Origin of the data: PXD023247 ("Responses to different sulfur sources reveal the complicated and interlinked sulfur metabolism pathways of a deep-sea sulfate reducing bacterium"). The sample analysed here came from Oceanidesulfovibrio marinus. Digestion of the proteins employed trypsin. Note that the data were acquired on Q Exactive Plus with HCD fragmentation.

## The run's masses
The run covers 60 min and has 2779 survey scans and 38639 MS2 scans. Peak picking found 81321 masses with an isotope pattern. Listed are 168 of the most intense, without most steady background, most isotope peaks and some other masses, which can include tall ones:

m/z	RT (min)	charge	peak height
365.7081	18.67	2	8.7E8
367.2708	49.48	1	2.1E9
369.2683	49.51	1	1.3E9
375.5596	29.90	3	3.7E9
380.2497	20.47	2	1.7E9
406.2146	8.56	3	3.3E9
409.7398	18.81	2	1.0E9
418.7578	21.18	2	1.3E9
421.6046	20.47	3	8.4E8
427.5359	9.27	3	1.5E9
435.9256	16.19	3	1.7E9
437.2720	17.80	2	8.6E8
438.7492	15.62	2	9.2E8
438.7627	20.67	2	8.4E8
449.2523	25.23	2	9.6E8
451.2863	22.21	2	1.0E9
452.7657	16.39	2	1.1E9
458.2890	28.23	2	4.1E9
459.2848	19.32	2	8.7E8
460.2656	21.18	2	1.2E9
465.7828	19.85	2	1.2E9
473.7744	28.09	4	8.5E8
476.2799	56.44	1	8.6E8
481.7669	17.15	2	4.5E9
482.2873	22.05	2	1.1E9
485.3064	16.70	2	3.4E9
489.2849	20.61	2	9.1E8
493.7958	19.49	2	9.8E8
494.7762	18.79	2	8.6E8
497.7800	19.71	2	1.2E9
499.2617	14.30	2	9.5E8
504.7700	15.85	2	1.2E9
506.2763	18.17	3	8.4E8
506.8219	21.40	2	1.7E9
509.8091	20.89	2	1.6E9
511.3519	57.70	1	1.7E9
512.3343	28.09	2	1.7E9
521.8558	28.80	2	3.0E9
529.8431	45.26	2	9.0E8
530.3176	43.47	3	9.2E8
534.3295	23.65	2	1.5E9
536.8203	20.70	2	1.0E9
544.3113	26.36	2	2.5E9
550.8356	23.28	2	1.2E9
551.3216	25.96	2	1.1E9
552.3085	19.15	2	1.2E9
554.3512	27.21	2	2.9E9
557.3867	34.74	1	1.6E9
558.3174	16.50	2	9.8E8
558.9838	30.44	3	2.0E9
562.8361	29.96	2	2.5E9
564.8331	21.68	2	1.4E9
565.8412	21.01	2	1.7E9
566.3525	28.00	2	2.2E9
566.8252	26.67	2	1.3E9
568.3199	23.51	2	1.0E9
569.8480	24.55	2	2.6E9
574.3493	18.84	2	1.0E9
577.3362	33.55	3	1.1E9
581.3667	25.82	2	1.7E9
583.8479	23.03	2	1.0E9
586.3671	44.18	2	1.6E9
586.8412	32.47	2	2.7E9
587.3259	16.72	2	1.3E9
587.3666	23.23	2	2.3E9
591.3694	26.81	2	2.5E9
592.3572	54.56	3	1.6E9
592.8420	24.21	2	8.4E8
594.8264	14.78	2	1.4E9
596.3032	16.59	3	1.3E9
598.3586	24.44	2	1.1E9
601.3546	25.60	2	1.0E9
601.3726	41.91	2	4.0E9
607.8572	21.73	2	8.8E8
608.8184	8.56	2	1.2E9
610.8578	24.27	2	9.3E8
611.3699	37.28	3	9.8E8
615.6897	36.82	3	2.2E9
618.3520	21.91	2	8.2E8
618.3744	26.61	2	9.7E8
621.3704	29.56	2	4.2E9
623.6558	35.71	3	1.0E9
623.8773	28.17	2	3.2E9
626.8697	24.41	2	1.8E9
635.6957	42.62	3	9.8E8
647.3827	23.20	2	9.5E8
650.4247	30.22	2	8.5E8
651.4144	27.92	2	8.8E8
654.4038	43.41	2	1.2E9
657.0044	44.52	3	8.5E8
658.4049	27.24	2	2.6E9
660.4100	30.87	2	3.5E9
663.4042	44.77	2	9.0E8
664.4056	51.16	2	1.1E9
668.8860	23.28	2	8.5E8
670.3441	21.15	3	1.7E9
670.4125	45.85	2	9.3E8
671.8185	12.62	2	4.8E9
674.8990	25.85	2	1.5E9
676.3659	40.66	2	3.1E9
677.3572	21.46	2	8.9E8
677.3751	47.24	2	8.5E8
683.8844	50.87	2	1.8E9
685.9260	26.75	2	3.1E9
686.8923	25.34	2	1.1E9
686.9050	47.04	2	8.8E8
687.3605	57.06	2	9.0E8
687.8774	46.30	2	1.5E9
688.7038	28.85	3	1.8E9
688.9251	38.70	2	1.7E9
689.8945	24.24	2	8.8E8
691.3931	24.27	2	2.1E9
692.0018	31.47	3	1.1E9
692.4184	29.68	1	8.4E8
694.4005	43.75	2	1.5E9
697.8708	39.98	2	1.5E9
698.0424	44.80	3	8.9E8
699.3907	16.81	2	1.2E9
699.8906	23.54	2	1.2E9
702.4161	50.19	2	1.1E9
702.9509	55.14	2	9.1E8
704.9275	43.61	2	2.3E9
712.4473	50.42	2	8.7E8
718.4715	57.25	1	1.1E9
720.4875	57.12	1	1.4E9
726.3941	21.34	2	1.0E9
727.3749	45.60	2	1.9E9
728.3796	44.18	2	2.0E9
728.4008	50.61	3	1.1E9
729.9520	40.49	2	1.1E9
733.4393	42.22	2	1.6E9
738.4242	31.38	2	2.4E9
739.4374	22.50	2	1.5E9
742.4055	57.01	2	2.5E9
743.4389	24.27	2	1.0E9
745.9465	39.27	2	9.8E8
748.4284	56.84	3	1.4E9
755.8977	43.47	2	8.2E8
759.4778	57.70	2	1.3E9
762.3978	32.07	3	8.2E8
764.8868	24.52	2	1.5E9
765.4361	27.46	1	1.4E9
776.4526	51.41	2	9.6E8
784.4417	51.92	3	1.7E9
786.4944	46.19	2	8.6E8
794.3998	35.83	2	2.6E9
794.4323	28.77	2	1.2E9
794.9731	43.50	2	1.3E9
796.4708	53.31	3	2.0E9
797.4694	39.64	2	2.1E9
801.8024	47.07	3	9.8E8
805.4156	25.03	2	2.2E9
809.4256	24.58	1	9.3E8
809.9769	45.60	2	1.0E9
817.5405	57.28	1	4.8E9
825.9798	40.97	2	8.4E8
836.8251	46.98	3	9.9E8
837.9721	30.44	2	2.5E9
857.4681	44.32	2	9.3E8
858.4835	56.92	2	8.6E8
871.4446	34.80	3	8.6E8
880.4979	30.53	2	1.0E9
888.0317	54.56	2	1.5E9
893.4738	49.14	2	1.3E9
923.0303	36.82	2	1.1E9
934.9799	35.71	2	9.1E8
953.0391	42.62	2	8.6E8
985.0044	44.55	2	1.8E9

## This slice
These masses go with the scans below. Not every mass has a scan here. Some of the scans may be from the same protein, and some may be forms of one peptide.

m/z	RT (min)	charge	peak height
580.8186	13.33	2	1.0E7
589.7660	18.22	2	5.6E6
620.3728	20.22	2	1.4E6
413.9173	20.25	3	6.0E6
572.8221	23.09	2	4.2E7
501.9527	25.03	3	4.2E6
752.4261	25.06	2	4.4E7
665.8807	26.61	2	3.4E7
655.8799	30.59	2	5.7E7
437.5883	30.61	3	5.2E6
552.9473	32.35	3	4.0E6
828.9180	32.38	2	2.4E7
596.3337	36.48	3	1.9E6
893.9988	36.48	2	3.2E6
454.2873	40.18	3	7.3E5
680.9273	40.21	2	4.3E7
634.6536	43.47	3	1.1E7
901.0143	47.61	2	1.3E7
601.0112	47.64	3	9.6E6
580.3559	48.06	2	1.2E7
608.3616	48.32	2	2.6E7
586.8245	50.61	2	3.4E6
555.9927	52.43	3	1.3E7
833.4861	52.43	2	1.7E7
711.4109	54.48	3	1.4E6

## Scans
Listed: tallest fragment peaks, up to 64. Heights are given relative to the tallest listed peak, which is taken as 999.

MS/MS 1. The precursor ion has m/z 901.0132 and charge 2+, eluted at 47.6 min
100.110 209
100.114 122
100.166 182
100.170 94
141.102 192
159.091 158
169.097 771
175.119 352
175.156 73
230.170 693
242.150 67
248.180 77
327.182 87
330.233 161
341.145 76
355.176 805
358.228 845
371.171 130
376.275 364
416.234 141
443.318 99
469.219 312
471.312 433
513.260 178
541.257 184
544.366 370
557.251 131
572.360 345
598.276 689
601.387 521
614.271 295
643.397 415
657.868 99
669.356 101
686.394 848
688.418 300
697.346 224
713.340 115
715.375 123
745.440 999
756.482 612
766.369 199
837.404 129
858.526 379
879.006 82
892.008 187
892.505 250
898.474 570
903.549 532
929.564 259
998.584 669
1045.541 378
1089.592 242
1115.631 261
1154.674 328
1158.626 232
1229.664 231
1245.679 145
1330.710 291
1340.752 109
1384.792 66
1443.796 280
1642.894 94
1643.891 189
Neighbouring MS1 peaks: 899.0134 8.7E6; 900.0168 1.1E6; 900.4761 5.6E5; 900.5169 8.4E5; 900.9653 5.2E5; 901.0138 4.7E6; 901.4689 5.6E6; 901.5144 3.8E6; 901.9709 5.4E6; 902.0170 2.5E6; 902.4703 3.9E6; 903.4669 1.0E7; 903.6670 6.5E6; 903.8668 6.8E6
Assignments:
175.119	y1
686.394	y7
898.474	y9
1045.541	y10
1158.626	y11
1229.664	y12
1330.710	y13
1443.796	y14
358.228	b1
471.312	b2
572.360	b3
643.397	b4
756.482	b5
903.549	b6
1115.631	b8
330.233	a1
443.318	a2
544.366	a3
892.008	parent-H2O²⁺
892.505	parent-NH3²⁺
242.150	int. AGL
341.145	int. PDQ
230.170	tag ion
Top candidate: (tmt)-QLTALFPDQAAGLAR [0.99]
Source protein: NAD(P)/FAD-dependent oxidoreductase (E8L03_11200, A0ABX6NGR4)

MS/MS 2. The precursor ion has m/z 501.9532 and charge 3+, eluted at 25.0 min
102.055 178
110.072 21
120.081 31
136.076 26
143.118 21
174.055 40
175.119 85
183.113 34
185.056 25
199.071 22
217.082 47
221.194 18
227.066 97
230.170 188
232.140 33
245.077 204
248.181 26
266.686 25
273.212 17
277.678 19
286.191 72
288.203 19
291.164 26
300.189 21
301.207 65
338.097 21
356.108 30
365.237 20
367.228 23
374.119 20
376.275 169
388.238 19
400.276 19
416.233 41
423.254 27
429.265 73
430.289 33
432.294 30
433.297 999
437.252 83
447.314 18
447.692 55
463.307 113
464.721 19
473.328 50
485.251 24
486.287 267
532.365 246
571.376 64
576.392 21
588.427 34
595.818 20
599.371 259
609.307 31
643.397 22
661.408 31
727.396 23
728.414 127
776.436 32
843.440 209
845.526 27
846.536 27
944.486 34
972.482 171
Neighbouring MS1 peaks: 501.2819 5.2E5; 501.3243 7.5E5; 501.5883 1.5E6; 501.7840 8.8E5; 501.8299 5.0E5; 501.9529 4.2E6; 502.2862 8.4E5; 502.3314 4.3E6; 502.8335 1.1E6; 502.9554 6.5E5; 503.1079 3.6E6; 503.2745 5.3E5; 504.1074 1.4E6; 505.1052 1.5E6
Assignments:
376.275	y1
433.297	y2
532.365	y3
266.686	y3²⁺
661.408	y4
776.436	y5
301.207	b1
429.265	b2
486.287	b3
599.371	b4
728.414	b5
843.440	b6
972.482	b7
643.397	y4-H2O
273.212	a1
571.376	a4
944.486	a7
217.082	int. ED-CO
227.066	int. ED-H2O
245.077	int. ED
356.108	int. EDE-H2O
374.119	int. EDE
102.055	E immonium
230.170	tag ion
Top candidate: (tmt)-AQGIEDEVGK(tmt) [0.99]
Source protein: Carboxymuconolactone decarboxylase (DQK91_16445, A0A6P1ZD54)

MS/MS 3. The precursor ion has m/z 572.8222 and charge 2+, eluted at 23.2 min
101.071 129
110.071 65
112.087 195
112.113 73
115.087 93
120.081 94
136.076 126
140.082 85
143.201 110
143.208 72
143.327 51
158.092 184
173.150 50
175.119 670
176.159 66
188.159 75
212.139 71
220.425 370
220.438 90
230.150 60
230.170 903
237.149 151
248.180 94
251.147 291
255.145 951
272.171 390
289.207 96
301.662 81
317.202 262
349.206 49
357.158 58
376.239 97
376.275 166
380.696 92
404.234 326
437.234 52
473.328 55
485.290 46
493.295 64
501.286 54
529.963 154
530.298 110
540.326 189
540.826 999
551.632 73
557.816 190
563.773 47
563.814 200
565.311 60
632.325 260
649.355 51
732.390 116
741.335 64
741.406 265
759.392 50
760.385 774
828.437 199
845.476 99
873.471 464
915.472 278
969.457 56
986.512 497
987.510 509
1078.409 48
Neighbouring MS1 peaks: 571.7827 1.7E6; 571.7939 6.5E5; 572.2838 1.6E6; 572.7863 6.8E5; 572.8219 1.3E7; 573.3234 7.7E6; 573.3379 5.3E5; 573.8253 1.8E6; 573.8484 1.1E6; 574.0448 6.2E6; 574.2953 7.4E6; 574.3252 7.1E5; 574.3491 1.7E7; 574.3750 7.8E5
Assignments:
175.119	y1
272.171	y2
741.406	y6
828.437	y7
317.202	b1
404.234	b2
501.286	b3
632.325	b4
760.385	b5
873.471	b6
158.092	y1-NH3
255.145	y2-NH3
289.207	a1
376.239	a2
732.390	a5
845.476	a6
563.814	parent-H2O²⁺
357.158	int. PMQ
101.071	Q immonium
112.087	R-NH3 immonium
230.170	tag ion
Top candidate: (tmt)-SSPMQIPR [0.99]
Source protein: Large ribosomal subunit protein uL5 (rplE, A0A6P1ZE47)

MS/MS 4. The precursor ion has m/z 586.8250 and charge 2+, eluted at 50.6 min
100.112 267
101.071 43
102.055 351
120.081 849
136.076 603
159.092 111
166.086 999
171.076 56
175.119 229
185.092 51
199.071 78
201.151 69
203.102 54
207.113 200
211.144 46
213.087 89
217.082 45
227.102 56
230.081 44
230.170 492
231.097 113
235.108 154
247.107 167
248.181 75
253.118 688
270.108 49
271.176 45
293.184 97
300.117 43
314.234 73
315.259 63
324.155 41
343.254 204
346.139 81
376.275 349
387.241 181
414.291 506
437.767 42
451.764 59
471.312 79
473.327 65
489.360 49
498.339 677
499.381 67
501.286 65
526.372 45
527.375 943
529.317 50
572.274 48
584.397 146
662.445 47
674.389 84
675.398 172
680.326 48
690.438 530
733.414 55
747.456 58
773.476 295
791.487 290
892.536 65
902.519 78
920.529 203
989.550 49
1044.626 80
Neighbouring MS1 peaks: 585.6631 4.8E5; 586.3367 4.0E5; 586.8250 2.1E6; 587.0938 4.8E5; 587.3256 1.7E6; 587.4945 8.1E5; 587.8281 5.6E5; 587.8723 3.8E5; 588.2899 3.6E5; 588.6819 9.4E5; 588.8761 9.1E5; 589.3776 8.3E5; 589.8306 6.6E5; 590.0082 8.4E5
Assignments: no assignments
Top candidate: not identified

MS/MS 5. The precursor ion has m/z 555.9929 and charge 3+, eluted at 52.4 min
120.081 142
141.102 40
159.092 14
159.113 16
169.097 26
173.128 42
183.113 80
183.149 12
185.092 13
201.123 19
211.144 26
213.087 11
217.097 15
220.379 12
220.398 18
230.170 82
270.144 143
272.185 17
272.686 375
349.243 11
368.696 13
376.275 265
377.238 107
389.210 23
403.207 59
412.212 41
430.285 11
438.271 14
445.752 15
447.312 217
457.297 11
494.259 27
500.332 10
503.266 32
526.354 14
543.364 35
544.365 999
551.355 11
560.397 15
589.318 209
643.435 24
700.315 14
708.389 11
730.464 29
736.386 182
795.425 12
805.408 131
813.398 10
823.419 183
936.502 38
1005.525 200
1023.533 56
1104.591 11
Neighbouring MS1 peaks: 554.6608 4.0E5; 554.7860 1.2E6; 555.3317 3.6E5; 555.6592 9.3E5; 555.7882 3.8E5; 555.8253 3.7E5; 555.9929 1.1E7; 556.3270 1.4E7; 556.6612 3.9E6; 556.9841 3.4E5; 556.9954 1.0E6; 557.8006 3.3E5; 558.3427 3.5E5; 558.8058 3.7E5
Assignments:
376.275	y1
447.312	y2
544.365	y3
272.686	y3²⁺
643.435	y4
730.464	y5
377.238	b1
589.318	b3
736.386	b4
823.419	b5
936.502	b6
1023.533	b7
430.285	y2-NH3
526.354	y3-H2O
805.408	b5-H2O
1005.525	b7-H2O
1104.591	b8-H2O
349.243	a1
708.389	a4
795.425	a5
141.102	int. PA-CO
169.097	int. PA
173.128	int. SL-CO
183.113	int. SL-H2O
185.092	int. PD-CO
201.123	int. SL
213.087	int. PD
120.081	F immonium
230.170	tag ion
Top candidate: (tmt)-FPDFSLSVPAK(tmt) [0.99]
Source protein: NAD(P)/FAD-dependent oxidoreductase (E8L03_11200, A0ABX6NGR4)

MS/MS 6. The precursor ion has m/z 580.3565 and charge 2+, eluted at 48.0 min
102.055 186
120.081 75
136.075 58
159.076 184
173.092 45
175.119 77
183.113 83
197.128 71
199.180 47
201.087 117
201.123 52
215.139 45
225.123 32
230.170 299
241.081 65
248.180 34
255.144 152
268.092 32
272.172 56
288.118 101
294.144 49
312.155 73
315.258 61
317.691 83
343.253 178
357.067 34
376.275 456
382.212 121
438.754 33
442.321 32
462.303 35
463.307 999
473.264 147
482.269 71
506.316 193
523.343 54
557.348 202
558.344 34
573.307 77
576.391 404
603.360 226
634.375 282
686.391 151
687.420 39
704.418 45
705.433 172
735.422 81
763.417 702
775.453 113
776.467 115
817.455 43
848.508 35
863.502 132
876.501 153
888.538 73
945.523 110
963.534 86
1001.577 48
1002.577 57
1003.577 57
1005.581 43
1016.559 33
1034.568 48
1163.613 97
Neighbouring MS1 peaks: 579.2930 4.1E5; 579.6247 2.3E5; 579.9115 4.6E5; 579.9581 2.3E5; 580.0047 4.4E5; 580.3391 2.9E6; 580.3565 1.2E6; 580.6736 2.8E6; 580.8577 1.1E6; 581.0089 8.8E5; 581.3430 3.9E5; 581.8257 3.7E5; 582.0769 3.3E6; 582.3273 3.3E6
Assignments:
175.119	y1
272.172	y2
603.360	y5
817.455	y7
343.253	b1
442.321	b2
557.348	b3
704.418	b4
775.453	b5
888.538	b6
255.144	y2-NH3
315.258	a1
120.081	F immonium
230.170	tag ion
Top candidate: (tmt)-LVN(deam)FALPR [0.99]
Source protein: Large ribosomal subunit protein uL5 (rplE, A0A6P1ZE47)

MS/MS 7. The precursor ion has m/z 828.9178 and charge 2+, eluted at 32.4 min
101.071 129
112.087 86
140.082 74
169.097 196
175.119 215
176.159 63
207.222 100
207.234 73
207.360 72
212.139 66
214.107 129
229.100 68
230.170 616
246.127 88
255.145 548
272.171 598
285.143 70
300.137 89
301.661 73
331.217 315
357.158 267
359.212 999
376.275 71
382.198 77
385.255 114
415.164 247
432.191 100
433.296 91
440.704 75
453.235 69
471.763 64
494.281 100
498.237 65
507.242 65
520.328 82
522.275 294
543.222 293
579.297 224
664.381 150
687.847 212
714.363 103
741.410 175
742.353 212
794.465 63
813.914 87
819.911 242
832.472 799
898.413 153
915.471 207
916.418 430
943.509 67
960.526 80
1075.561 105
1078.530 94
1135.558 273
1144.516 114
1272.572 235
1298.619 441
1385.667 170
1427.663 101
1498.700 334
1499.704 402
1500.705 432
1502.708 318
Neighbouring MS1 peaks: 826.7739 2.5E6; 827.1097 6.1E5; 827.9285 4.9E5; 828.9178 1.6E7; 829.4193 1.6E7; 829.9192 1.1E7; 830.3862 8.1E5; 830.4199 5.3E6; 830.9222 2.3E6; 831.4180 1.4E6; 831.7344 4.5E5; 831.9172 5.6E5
Compared with scan 3, the neutral mass is about 512.19 Da heavier. Shared peaks include that scan's y1, y2 and y6. Shifted by that mass: scan 3's b2 to 916.418 (b6 here), b4 to 1144.516 (b8 here), b5 to 1272.572 (b9 here), b6 to 1385.667 (b10 here).
Assignments:
175.119	y1
272.171	y2
385.255	y3
741.410	y6
915.471	y8
1078.530	y9
1135.558	y10
1298.619	y11
359.212	b1
522.275	b2
579.297	b3
742.353	b4
916.418	b6
1144.516	b8
1272.572	b9
1385.667	b10
255.145	y2-NH3
898.413	b6-H2O
331.217	a1
494.281	a2
714.363	a4
819.911	parent-H2O²⁺
229.100	int. PM
357.158	int. PMQ
101.071	Q immonium
112.087	R-NH3 immonium
230.170	tag ion
Top candidate: (tmt)-EYGYSSPMQIPR [0.99]
Source protein: Large ribosomal subunit protein uL5 (rplE, A0A6P1ZE47)

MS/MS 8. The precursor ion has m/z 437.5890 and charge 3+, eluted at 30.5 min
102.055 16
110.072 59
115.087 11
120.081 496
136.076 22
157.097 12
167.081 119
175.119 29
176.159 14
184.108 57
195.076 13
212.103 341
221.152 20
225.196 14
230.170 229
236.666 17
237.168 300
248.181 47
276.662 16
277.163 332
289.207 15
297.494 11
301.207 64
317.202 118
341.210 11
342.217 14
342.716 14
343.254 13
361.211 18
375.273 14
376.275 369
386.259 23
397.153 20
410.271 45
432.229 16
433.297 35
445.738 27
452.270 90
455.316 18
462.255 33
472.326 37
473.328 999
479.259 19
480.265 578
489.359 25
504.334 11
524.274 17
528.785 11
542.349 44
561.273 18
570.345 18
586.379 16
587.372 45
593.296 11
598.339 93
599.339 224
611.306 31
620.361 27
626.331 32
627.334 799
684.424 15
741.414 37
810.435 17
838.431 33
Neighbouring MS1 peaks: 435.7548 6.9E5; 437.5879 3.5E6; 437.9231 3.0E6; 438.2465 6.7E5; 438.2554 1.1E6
Assignments:
376.275	y1
489.359	y2
361.211	b1
524.274	b2
611.306	b3
586.379	y3-NH3
342.217	y4-NH3²⁺
593.296	b3-H2O
136.076	Y immonium
230.170	tag ion
Top candidate: (tmt)-MYSPNLK(tmt) [0.90]
Source protein: Uncharacterized protein (E8L03_02355, A0ABX6NE17)

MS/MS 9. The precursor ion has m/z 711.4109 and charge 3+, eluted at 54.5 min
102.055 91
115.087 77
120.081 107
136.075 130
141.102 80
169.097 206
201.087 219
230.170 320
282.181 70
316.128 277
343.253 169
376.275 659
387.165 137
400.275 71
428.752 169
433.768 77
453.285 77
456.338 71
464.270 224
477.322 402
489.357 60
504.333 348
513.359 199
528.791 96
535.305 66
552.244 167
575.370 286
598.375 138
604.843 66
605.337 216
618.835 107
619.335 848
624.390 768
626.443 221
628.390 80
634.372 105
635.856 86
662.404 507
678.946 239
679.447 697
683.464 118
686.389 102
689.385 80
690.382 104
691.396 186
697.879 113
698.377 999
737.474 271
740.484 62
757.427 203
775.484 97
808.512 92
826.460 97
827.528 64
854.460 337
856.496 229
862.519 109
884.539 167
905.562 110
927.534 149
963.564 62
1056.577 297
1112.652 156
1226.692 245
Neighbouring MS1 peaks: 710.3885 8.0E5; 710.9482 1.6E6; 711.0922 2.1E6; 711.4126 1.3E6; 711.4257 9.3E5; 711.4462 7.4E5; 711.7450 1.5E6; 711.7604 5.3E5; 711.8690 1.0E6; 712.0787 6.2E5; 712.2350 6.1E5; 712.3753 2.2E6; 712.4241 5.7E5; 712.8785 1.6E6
Assignments:
376.275	y1
504.333	y2
575.370	y3
662.404	y4
775.484	y5
862.519	y6
963.564	y7
343.253	b1
456.338	b2
686.389	b4
757.427	b5
856.496	b6
927.534	b7
1056.577	b8
102.055	E immonium
230.170	tag ion
Top candidate: (tmt)-IIDDAVAELTSLSAQK(tmt) [0.99]
Source protein: Large ribosomal subunit protein uL5 (rplE, A0A6P1ZE47)

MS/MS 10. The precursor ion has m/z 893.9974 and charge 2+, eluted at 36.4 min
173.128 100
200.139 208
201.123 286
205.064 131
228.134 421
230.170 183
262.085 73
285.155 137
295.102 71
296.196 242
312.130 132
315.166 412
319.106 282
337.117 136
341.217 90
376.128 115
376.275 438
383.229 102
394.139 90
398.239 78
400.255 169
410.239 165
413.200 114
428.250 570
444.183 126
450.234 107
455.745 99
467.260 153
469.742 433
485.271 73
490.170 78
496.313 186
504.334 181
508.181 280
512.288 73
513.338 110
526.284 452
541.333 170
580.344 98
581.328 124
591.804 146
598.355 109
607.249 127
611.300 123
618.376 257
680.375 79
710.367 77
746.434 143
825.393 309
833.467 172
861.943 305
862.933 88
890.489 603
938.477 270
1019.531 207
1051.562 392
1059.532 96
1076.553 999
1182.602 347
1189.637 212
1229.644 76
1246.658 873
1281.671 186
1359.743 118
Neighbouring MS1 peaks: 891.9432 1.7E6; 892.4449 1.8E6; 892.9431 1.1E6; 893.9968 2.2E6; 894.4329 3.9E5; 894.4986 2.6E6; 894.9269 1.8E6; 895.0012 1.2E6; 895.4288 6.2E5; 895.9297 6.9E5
Assignments:
376.275	y1
504.334	y2
618.376	y3
746.434	y4
833.467	y5
890.489	y6
1019.531	y7
1076.553	y8
1189.637	y9
1246.658	y10
1359.743	y11
680.375	y11²⁺
201.123	b2
428.250	b4
541.333	b5
598.355	b6
1059.532	y8-NH3
296.196	b3-H2O
410.239	b4-H2O
580.344	b6-H2O
581.328	b6-NH3
173.128	a2
400.255	a4
513.338	a5
200.139	int. LN-CO
228.134	int. LN
285.155	int. NIG
315.166	int. SLN
341.217	int. LNI
398.239	int. LNIG
230.170	tag ion
Top candidate: ISLNIGLGEGSQNQK(tmt) [0.99]
Source protein: Large ribosomal subunit protein uL5 (rplE, A0A6P1ZE47)

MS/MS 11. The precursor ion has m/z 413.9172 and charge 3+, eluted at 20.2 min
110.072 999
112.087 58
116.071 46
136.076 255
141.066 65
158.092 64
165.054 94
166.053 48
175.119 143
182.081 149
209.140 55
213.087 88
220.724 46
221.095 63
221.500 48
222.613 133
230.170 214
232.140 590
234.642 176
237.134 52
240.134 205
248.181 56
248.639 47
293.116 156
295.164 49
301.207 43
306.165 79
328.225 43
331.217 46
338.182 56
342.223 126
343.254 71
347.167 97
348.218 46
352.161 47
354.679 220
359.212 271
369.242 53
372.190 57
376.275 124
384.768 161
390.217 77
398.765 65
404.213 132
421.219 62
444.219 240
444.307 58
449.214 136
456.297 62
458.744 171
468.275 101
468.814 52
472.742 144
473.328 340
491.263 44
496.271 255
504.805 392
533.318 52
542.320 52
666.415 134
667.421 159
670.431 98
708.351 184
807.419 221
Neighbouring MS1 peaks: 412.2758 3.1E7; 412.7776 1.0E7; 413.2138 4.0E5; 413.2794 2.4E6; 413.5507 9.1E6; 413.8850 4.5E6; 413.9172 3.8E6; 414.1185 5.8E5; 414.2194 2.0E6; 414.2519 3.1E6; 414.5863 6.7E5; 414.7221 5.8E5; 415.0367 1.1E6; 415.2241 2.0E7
Assignments:
175.119	y1
232.140	y2
347.167	y3
444.219	y4
222.613	y4²⁺
342.223	b4²⁺
398.765	b5²⁺
504.805	b7²⁺
533.318	b8²⁺
158.092	y1-NH3
666.415	b4-NH3
112.087	R-NH3 immonium
230.170	tag ion
Top candidate: (tmt)-RPLSIPN(deam)GR [0.98]
Source protein: Glucans biosynthesis glucosyltransferase H (mdoH, A0ABX6NKJ7)

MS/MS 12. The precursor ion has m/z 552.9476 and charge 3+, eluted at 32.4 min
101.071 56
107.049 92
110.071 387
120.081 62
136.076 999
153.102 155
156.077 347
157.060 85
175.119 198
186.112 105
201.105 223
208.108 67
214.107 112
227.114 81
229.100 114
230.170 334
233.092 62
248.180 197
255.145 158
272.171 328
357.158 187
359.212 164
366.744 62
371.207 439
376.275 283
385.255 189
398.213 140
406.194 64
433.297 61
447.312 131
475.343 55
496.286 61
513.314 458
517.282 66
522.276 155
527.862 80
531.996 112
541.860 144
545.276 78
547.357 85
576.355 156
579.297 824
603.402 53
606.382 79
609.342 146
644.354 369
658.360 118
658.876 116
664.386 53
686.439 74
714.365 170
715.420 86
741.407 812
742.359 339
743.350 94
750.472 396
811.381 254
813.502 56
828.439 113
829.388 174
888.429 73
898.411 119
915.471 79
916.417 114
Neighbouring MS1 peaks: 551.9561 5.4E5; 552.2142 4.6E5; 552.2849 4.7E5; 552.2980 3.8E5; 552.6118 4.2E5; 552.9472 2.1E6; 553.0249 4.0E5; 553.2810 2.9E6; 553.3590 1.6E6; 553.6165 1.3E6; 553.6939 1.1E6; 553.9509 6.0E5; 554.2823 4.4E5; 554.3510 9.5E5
Same neutral mass as scan 7, at another charge and at about the same time. The peaks in common include scan 7's b3, b4, b6, y1, y2, y3, y6 and y8.
Assignments:
175.119	y1
272.171	y2
385.255	y3
513.314	y4
644.354	y5
741.407	y6
371.207	y6²⁺
828.439	y7
915.471	y8
359.212	b1
522.276	b2
579.297	b3
742.359	b4
829.388	b5
916.417	b6
255.145	y2-NH3
496.286	y4-NH3
811.381	b5-H2O
898.411	b6-H2O
714.365	a4
888.429	a6
201.105	int. PM-CO
229.100	int. PM
357.158	int. PMQ
101.071	Q immonium
136.076	Y immonium
230.170	tag ion
Top candidate: (tmt)-EYGYSSPMQIPR [0.99]
Source protein: Large ribosomal subunit protein uL5 (rplE, A0A6P1ZE47)

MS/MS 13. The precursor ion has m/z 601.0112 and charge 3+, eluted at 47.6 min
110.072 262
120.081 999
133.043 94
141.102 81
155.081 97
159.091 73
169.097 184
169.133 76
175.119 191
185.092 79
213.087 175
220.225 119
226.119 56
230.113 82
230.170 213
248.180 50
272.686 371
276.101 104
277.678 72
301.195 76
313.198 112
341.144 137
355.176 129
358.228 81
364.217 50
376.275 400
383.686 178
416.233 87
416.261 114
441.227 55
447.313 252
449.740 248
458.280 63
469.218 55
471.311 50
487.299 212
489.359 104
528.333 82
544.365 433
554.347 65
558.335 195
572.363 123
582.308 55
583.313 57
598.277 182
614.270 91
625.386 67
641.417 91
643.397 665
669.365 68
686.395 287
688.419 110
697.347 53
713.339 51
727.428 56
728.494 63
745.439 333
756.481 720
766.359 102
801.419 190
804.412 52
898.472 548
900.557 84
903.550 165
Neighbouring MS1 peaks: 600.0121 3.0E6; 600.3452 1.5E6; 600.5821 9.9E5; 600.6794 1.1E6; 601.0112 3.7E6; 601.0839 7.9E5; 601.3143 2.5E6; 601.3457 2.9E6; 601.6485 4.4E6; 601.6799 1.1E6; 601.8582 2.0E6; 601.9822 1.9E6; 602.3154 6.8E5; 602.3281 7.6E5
Same neutral mass as scan 1, at another charge and at about the same time. Shared peaks include that scan's b2, b3, b4, b5, b6, y1, y7 and y9.
Assignments:
175.119	y1
416.261	y4
487.299	y5
558.335	y6
686.395	y7
801.419	y8
898.472	y9
449.740	y9²⁺
358.228	b1
471.311	b2
572.363	b3
643.397	b4
756.481	b5
903.550	b6
669.365	y7-NH3
441.227	y9-NH3²⁺
554.347	b3-H2O
625.386	b4-H2O
544.365	a3
185.092	int. PD-CO
213.087	int. PD
341.144	int. PDQ
120.081	F immonium
230.170	tag ion
Top candidate: (tmt)-QLTALFPDQAAGLAR [0.99]
Source protein: NAD(P)/FAD-dependent oxidoreductase (E8L03_11200, A0ABX6NGR4)

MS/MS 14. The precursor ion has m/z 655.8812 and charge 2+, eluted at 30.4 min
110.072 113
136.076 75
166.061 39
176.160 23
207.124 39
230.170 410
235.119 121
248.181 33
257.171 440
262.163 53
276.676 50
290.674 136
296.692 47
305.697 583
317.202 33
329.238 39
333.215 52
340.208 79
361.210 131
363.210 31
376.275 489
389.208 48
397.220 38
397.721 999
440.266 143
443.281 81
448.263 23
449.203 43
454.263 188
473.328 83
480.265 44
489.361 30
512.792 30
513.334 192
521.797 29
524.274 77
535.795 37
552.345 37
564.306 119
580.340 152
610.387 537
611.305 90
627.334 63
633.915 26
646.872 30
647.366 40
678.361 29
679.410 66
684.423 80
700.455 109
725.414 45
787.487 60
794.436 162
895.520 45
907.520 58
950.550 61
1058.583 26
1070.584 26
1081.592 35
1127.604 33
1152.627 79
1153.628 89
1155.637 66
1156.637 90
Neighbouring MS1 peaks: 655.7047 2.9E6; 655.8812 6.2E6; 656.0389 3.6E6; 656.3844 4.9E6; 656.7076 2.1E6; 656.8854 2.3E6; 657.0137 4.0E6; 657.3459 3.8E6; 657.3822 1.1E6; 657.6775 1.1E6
Same neutral mass as scan 8, in a different charge state and at about the same time. The peaks in common include that scan's b1, b2, b3, y1 and y2.
Assignments:
376.275	y1
489.361	y2
700.455	y4
787.487	y5
950.550	y6
361.210	b1
524.274	b2
611.305	b3
333.215	a1
646.872	parent-H2O²⁺
647.366	parent-NH3²⁺
136.076	Y immonium
230.170	tag ion
Top candidate: (tmt)-MYSPNLK(tmt) [0.99]
Source protein: Uncharacterized protein (E8L03_02355, A0ABX6NE17)
Another precursor seems to contribute: (tmt)-VNHVDIYGIDPHK(tmt) (3+, m/z 655.70): b2 443.281, y2 513.334, b3 580.340, y3 610.387, b4 679.410, y4 725.414, b5 794.436, y6 895.520, b6 907.520, y7 1058.583, b7 1070.584, b8 1127.604

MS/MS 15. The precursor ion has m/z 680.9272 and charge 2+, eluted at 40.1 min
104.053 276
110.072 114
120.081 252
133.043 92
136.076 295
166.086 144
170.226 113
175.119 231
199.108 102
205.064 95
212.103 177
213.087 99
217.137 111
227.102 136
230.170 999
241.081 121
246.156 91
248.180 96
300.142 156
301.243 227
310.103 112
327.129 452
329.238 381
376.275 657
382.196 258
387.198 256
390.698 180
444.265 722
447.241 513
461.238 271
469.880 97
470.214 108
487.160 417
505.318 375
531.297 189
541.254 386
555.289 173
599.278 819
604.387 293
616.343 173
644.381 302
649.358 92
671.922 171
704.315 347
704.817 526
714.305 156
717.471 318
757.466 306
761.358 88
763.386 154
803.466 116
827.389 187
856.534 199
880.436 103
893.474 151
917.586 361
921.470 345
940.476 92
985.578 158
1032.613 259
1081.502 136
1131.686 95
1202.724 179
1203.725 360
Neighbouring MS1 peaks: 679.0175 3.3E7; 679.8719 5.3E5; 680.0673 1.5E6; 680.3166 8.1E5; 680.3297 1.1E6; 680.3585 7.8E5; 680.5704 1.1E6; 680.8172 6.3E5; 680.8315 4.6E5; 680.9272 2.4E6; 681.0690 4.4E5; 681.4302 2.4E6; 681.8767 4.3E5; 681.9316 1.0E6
Assignments:
376.275	y1
505.318	y2
604.387	y3
717.471	y4
917.586	y6
1032.613	y7
329.238	b1
444.265	b2
531.297	b3
644.381	b4
757.466	b5
856.534	b6
985.578	b7
301.243	a1
671.922	parent-H2O²⁺
230.170	tag ion
Top candidate: (tmt)-VDSILVEK(tmt) [0.99]
Source protein: NAD(P)/FAD-dependent oxidoreductase (E8L03_11200, A0ABX6NGR4)

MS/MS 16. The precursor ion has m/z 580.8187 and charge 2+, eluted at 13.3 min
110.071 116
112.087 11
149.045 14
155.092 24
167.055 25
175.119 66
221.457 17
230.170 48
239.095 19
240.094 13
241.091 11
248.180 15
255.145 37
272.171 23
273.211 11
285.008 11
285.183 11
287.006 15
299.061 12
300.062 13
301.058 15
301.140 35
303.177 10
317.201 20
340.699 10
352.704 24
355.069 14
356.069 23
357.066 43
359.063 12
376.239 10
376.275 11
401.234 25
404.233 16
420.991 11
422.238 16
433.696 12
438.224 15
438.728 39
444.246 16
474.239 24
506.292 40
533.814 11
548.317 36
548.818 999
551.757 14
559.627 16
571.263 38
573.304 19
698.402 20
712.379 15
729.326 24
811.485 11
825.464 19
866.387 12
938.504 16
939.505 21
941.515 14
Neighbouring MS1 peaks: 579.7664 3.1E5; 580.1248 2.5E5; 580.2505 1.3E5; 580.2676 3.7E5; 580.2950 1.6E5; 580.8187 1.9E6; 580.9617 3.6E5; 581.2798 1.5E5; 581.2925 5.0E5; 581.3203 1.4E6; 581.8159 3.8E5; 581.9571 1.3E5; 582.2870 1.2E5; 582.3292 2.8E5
Assignments:
175.119	y1
272.171	y2
317.201	b1
404.233	b2
255.145	y2-NH3
712.379	b5-CH4SO
825.464	b6-CH4SO
376.239	a2
548.818	parent-CH4SO²⁺
112.087	R-NH3 immonium
230.170	tag ion
Top candidate: (tmt)-SSPM(ox)QIPR [0.45]
Source protein: Large ribosomal subunit protein uL5 (rplE, A0A6P1ZE47), if the peptide is right

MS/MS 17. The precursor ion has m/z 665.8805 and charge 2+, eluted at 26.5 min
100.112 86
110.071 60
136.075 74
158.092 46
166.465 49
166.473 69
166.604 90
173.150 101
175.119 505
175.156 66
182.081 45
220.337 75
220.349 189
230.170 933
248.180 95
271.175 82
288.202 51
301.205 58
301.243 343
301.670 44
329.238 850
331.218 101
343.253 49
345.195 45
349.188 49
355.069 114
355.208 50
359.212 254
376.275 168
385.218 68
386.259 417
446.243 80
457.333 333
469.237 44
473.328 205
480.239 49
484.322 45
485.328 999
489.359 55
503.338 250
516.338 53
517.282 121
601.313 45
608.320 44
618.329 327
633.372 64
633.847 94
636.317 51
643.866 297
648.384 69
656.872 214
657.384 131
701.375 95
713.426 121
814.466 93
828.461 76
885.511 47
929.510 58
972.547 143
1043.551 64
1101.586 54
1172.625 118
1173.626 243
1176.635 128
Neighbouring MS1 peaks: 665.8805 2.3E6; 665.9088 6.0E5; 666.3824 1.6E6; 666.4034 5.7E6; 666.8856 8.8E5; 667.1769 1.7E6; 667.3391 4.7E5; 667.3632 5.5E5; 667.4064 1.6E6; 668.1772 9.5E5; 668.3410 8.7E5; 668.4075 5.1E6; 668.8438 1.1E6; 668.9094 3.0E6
Assignments:
175.119	y1
288.202	y2
713.426	y6
814.466	y7
885.511	y8
972.547	y9
359.212	b1
446.243	b2
517.282	b3
618.329	b4
828.461	b6
929.510	b7
1043.551	b8
158.092	y1-NH3
271.175	y2-NH3
385.218	y3-NH3
331.218	a1
656.872	parent-H2O²⁺
230.170	tag ion
Top candidate: (tmt)-ESATPLTNLR [0.99]
Source protein: NAD(P)/FAD-dependent oxidoreductase (E8L03_11200, A0ABX6NGR4)

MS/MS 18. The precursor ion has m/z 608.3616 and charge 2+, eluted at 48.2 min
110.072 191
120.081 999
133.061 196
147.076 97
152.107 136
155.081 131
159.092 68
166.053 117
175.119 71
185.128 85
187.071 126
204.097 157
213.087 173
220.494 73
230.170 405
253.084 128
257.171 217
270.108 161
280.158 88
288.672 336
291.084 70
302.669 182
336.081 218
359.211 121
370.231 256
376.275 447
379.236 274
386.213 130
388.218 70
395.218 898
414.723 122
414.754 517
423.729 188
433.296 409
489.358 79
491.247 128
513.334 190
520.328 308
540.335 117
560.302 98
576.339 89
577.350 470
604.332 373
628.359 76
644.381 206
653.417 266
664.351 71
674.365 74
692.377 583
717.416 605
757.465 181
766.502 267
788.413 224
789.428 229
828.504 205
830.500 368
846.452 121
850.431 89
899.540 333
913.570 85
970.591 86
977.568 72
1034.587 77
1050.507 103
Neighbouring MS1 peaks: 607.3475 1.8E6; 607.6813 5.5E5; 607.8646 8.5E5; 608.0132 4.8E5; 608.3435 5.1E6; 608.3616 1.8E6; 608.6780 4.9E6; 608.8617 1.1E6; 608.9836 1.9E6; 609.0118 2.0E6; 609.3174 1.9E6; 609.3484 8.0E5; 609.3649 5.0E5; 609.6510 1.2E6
Assignments:
133.061	y1
204.097	y2
388.218	y4
359.211	b1
644.381	b4
757.465	b5
828.504	b6
899.540	b7
187.071	y2-NH3
230.170	tag ion
Top candidate: (tmt)-ELATIAALAN [0.90]
Source protein: Carboxymuconolactone decarboxylase (DQK91_16445, A0A6P1ZD54)

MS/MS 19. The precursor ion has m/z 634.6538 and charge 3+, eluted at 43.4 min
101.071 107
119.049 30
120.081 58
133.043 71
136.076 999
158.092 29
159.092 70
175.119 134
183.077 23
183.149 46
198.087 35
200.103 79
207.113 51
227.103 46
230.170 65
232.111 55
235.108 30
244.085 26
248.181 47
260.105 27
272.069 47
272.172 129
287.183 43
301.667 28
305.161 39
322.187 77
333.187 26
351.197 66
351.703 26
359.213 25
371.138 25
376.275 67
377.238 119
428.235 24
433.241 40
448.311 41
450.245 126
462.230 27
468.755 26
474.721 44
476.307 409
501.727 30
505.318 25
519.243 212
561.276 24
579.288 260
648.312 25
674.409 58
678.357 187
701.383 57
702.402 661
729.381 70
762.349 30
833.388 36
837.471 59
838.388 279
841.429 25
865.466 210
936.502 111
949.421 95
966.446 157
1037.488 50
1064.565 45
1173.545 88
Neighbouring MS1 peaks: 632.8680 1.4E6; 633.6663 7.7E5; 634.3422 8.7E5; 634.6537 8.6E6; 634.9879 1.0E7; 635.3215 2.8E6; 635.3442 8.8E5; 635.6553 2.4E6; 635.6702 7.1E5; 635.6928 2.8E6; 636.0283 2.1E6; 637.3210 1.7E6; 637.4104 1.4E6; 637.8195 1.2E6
Assignments:
175.119	y1
322.187	y2
450.245	y3
579.288	y4
678.357	y5
838.388	y6
966.446	y7
1037.488	y8
519.243	y8²⁺
377.238	b1
476.307	b2
702.402	b4
865.466	b5
936.502	b6
1064.565	b7
158.092	y1-NH3
305.161	y2-NH3
561.276	y4-H2O
949.421	y7-NH3
474.721	y7-H2O²⁺
448.311	a2
674.409	a4
837.471	a5
200.103	int. AQ
207.113	int. YA-CO
227.103	int. PE
232.111	int. C(cam)V-CO
235.108	int. YA
260.105	int. C(cam)V
101.071	Q immonium
120.081	F immonium
133.043	C(cam) immonium
136.076	Y immonium
230.170	tag ion
Top candidate: (tmt)-FVPEYAQC(cam)VEQFR [0.99]
Source protein: Uncharacterized protein (E8L03_02355, A0ABX6NE17)

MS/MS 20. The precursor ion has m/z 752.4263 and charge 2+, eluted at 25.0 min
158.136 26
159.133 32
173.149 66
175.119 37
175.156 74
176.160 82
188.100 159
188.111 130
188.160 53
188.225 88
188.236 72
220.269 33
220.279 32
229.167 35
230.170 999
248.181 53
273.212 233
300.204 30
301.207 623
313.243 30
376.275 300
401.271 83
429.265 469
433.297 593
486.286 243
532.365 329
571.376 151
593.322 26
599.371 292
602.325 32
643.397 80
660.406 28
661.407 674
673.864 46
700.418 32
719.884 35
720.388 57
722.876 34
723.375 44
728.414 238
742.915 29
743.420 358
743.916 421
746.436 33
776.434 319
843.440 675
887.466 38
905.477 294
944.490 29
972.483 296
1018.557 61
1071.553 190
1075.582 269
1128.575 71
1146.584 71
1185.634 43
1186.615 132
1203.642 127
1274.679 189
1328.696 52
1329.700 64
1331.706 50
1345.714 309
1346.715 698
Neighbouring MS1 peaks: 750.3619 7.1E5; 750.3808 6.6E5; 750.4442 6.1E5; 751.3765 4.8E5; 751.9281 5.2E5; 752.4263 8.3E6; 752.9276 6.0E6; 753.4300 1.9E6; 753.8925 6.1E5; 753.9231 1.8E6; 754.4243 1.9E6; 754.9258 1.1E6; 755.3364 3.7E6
The same neutral mass as scan 2, in a different charge state and at about the same time. The peaks in common include scan 2's b5, b6, b7, y1, y2, y3, y4 and y5.
Assignments:
376.275	y1
433.297	y2
532.365	y3
661.407	y4
776.434	y5
905.477	y6
1018.557	y7
1075.582	y8
1203.642	y9
602.325	y9²⁺
301.207	b1
429.265	b2
486.286	b3
599.371	b4
728.414	b5
843.440	b6
972.483	b7
1071.553	b8
1128.575	b9
643.397	y4-H2O
887.466	y6-H2O
1185.634	y9-H2O
1186.615	y9-NH3
593.322	y9-H2O²⁺
273.212	a1
401.271	a2
571.376	a4
700.418	a5
944.490	a7
743.420	parent-H2O²⁺
743.916	parent-NH3²⁺
230.170	tag ion
Top candidate: (tmt)-AQGIEDEVGK(tmt) [0.99]
Source protein: Carboxymuconolactone decarboxylase (DQK91_16445, A0A6P1ZD54)

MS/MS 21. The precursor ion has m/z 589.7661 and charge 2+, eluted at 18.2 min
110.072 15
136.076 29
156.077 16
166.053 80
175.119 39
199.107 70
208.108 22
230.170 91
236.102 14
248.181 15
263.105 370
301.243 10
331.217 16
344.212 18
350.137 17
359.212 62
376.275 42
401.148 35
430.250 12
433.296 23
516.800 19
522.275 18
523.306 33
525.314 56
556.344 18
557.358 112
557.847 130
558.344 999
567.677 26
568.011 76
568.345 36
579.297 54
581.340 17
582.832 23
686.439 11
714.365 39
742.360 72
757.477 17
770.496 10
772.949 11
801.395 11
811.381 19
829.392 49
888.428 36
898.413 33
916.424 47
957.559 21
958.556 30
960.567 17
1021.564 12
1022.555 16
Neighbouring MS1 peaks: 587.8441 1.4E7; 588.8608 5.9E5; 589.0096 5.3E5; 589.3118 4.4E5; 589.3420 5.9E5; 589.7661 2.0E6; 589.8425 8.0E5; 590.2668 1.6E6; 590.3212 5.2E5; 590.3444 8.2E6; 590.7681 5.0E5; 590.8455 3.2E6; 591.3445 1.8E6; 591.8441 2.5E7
Against scan 12, this peptide measures about 478.30 Da lighter. The peaks in common include that scan's b1, b2, b3, b4, b5 and b6. Moved by the same mass: that scan's y5 to 166.053 (y1 here), y6 to 263.105 (y2 here), y7 to 350.137 (y3 here).
Assignments:
166.053	y1
263.105	y2
350.137	y3
359.212	b1
522.275	b2
579.297	b3
742.360	b4
829.392	b5
916.424	b6
199.107	y2-CH4SO
811.381	b5-H2O
898.413	b6-H2O
331.217	a1
714.365	a4
801.395	a5
888.428	a6
136.076	Y immonium
230.170	tag ion
Top candidate: (tmt)-EYGYSSPM(ox) [0.99]
Source protein: Large ribosomal subunit protein uL5 (rplE, A0A6P1ZE47)

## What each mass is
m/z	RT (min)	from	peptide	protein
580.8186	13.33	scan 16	(tmt)-SSPM(ox)QIPR (only a guess)	rplE, if the peptide is right
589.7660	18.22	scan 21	(tmt)-EYGYSSPM(ox)	rplE
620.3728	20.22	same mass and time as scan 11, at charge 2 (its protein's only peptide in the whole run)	(tmt)-RPLSIPN(deam)GR	mdoH (rests on one peptide)
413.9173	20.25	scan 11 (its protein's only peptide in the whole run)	(tmt)-RPLSIPN(deam)GR	mdoH (rests on one peptide)
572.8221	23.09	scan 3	(tmt)-SSPMQIPR	rplE
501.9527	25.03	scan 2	(tmt)-AQGIEDEVGK(tmt)	Carboxymuconolactone decarboxylase (A0A6P1ZD54)
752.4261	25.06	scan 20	(tmt)-AQGIEDEVGK(tmt)	Carboxymuconolactone decarboxylase (A0A6P1ZD54)
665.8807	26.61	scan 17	(tmt)-ESATPLTNLR	NAD(P)/FAD-dependent oxidoreductase (A0ABX6NGR4)
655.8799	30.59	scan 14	(tmt)-MYSPNLK(tmt)	Uncharacterized protein (A0ABX6NE17)
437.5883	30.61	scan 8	(tmt)-MYSPNLK(tmt)	Uncharacterized protein (A0ABX6NE17)
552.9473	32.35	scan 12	(tmt)-EYGYSSPMQIPR	rplE
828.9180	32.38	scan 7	(tmt)-EYGYSSPMQIPR	rplE
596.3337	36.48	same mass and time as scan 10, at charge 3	ISLNIGLGEGSQNQK(tmt)	rplE
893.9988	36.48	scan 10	ISLNIGLGEGSQNQK(tmt)	rplE
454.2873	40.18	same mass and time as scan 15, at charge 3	(tmt)-VDSILVEK(tmt)	NAD(P)/FAD-dependent oxidoreductase (A0ABX6NGR4)
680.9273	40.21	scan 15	(tmt)-VDSILVEK(tmt)	NAD(P)/FAD-dependent oxidoreductase (A0ABX6NGR4)
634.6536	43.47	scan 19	(tmt)-FVPEYAQC(cam)VEQFR	Uncharacterized protein (A0ABX6NE17)
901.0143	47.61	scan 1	(tmt)-QLTALFPDQAAGLAR	NAD(P)/FAD-dependent oxidoreductase (A0ABX6NGR4)
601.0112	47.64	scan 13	(tmt)-QLTALFPDQAAGLAR	NAD(P)/FAD-dependent oxidoreductase (A0ABX6NGR4)
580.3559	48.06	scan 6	(tmt)-LVN(deam)FALPR	rplE
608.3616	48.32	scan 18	(tmt)-ELATIAALAN	Carboxymuconolactone decarboxylase (A0A6P1ZD54)
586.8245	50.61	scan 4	not assigned	-
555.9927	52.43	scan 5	(tmt)-FPDFSLSVPAK(tmt)	NAD(P)/FAD-dependent oxidoreductase (A0ABX6NGR4)
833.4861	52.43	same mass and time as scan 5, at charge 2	(tmt)-FPDFSLSVPAK(tmt)	NAD(P)/FAD-dependent oxidoreductase (A0ABX6NGR4)
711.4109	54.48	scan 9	(tmt)-IIDDAVAELTSLSAQK(tmt)	rplE

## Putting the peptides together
- Scans 1, 5, 13, 15 and 17: 4 peptides of NAD(P)/FAD-dependent oxidoreductase (E8L03_11200, A0ABX6NGR4). These scans cover residues 148-158, 167-181, 302-309 and 486-495 of its 563 residues.
- Scans 2, 18 and 20: 2 peptides of Carboxymuconolactone decarboxylase (DQK91_16445, A0A6P1ZD54). These scans cover residues 105-114 and 179-188 of its 244 residues.
- Scans 3, 6, 7, 9, 10, 12 and 21: 6 peptides of Large ribosomal subunit protein uL5 (rplE, A0A6P1ZE47). These scans cover residues 19-30, 34-64 and 103-110 of its 179 residues. Scan 16 may belong here too.
- Scans 8, 14 and 19: 2 peptides of Uncharacterized protein (E8L03_02355, A0ABX6NE17). These scans cover residues 210-216 and 218-230 of its 278 residues.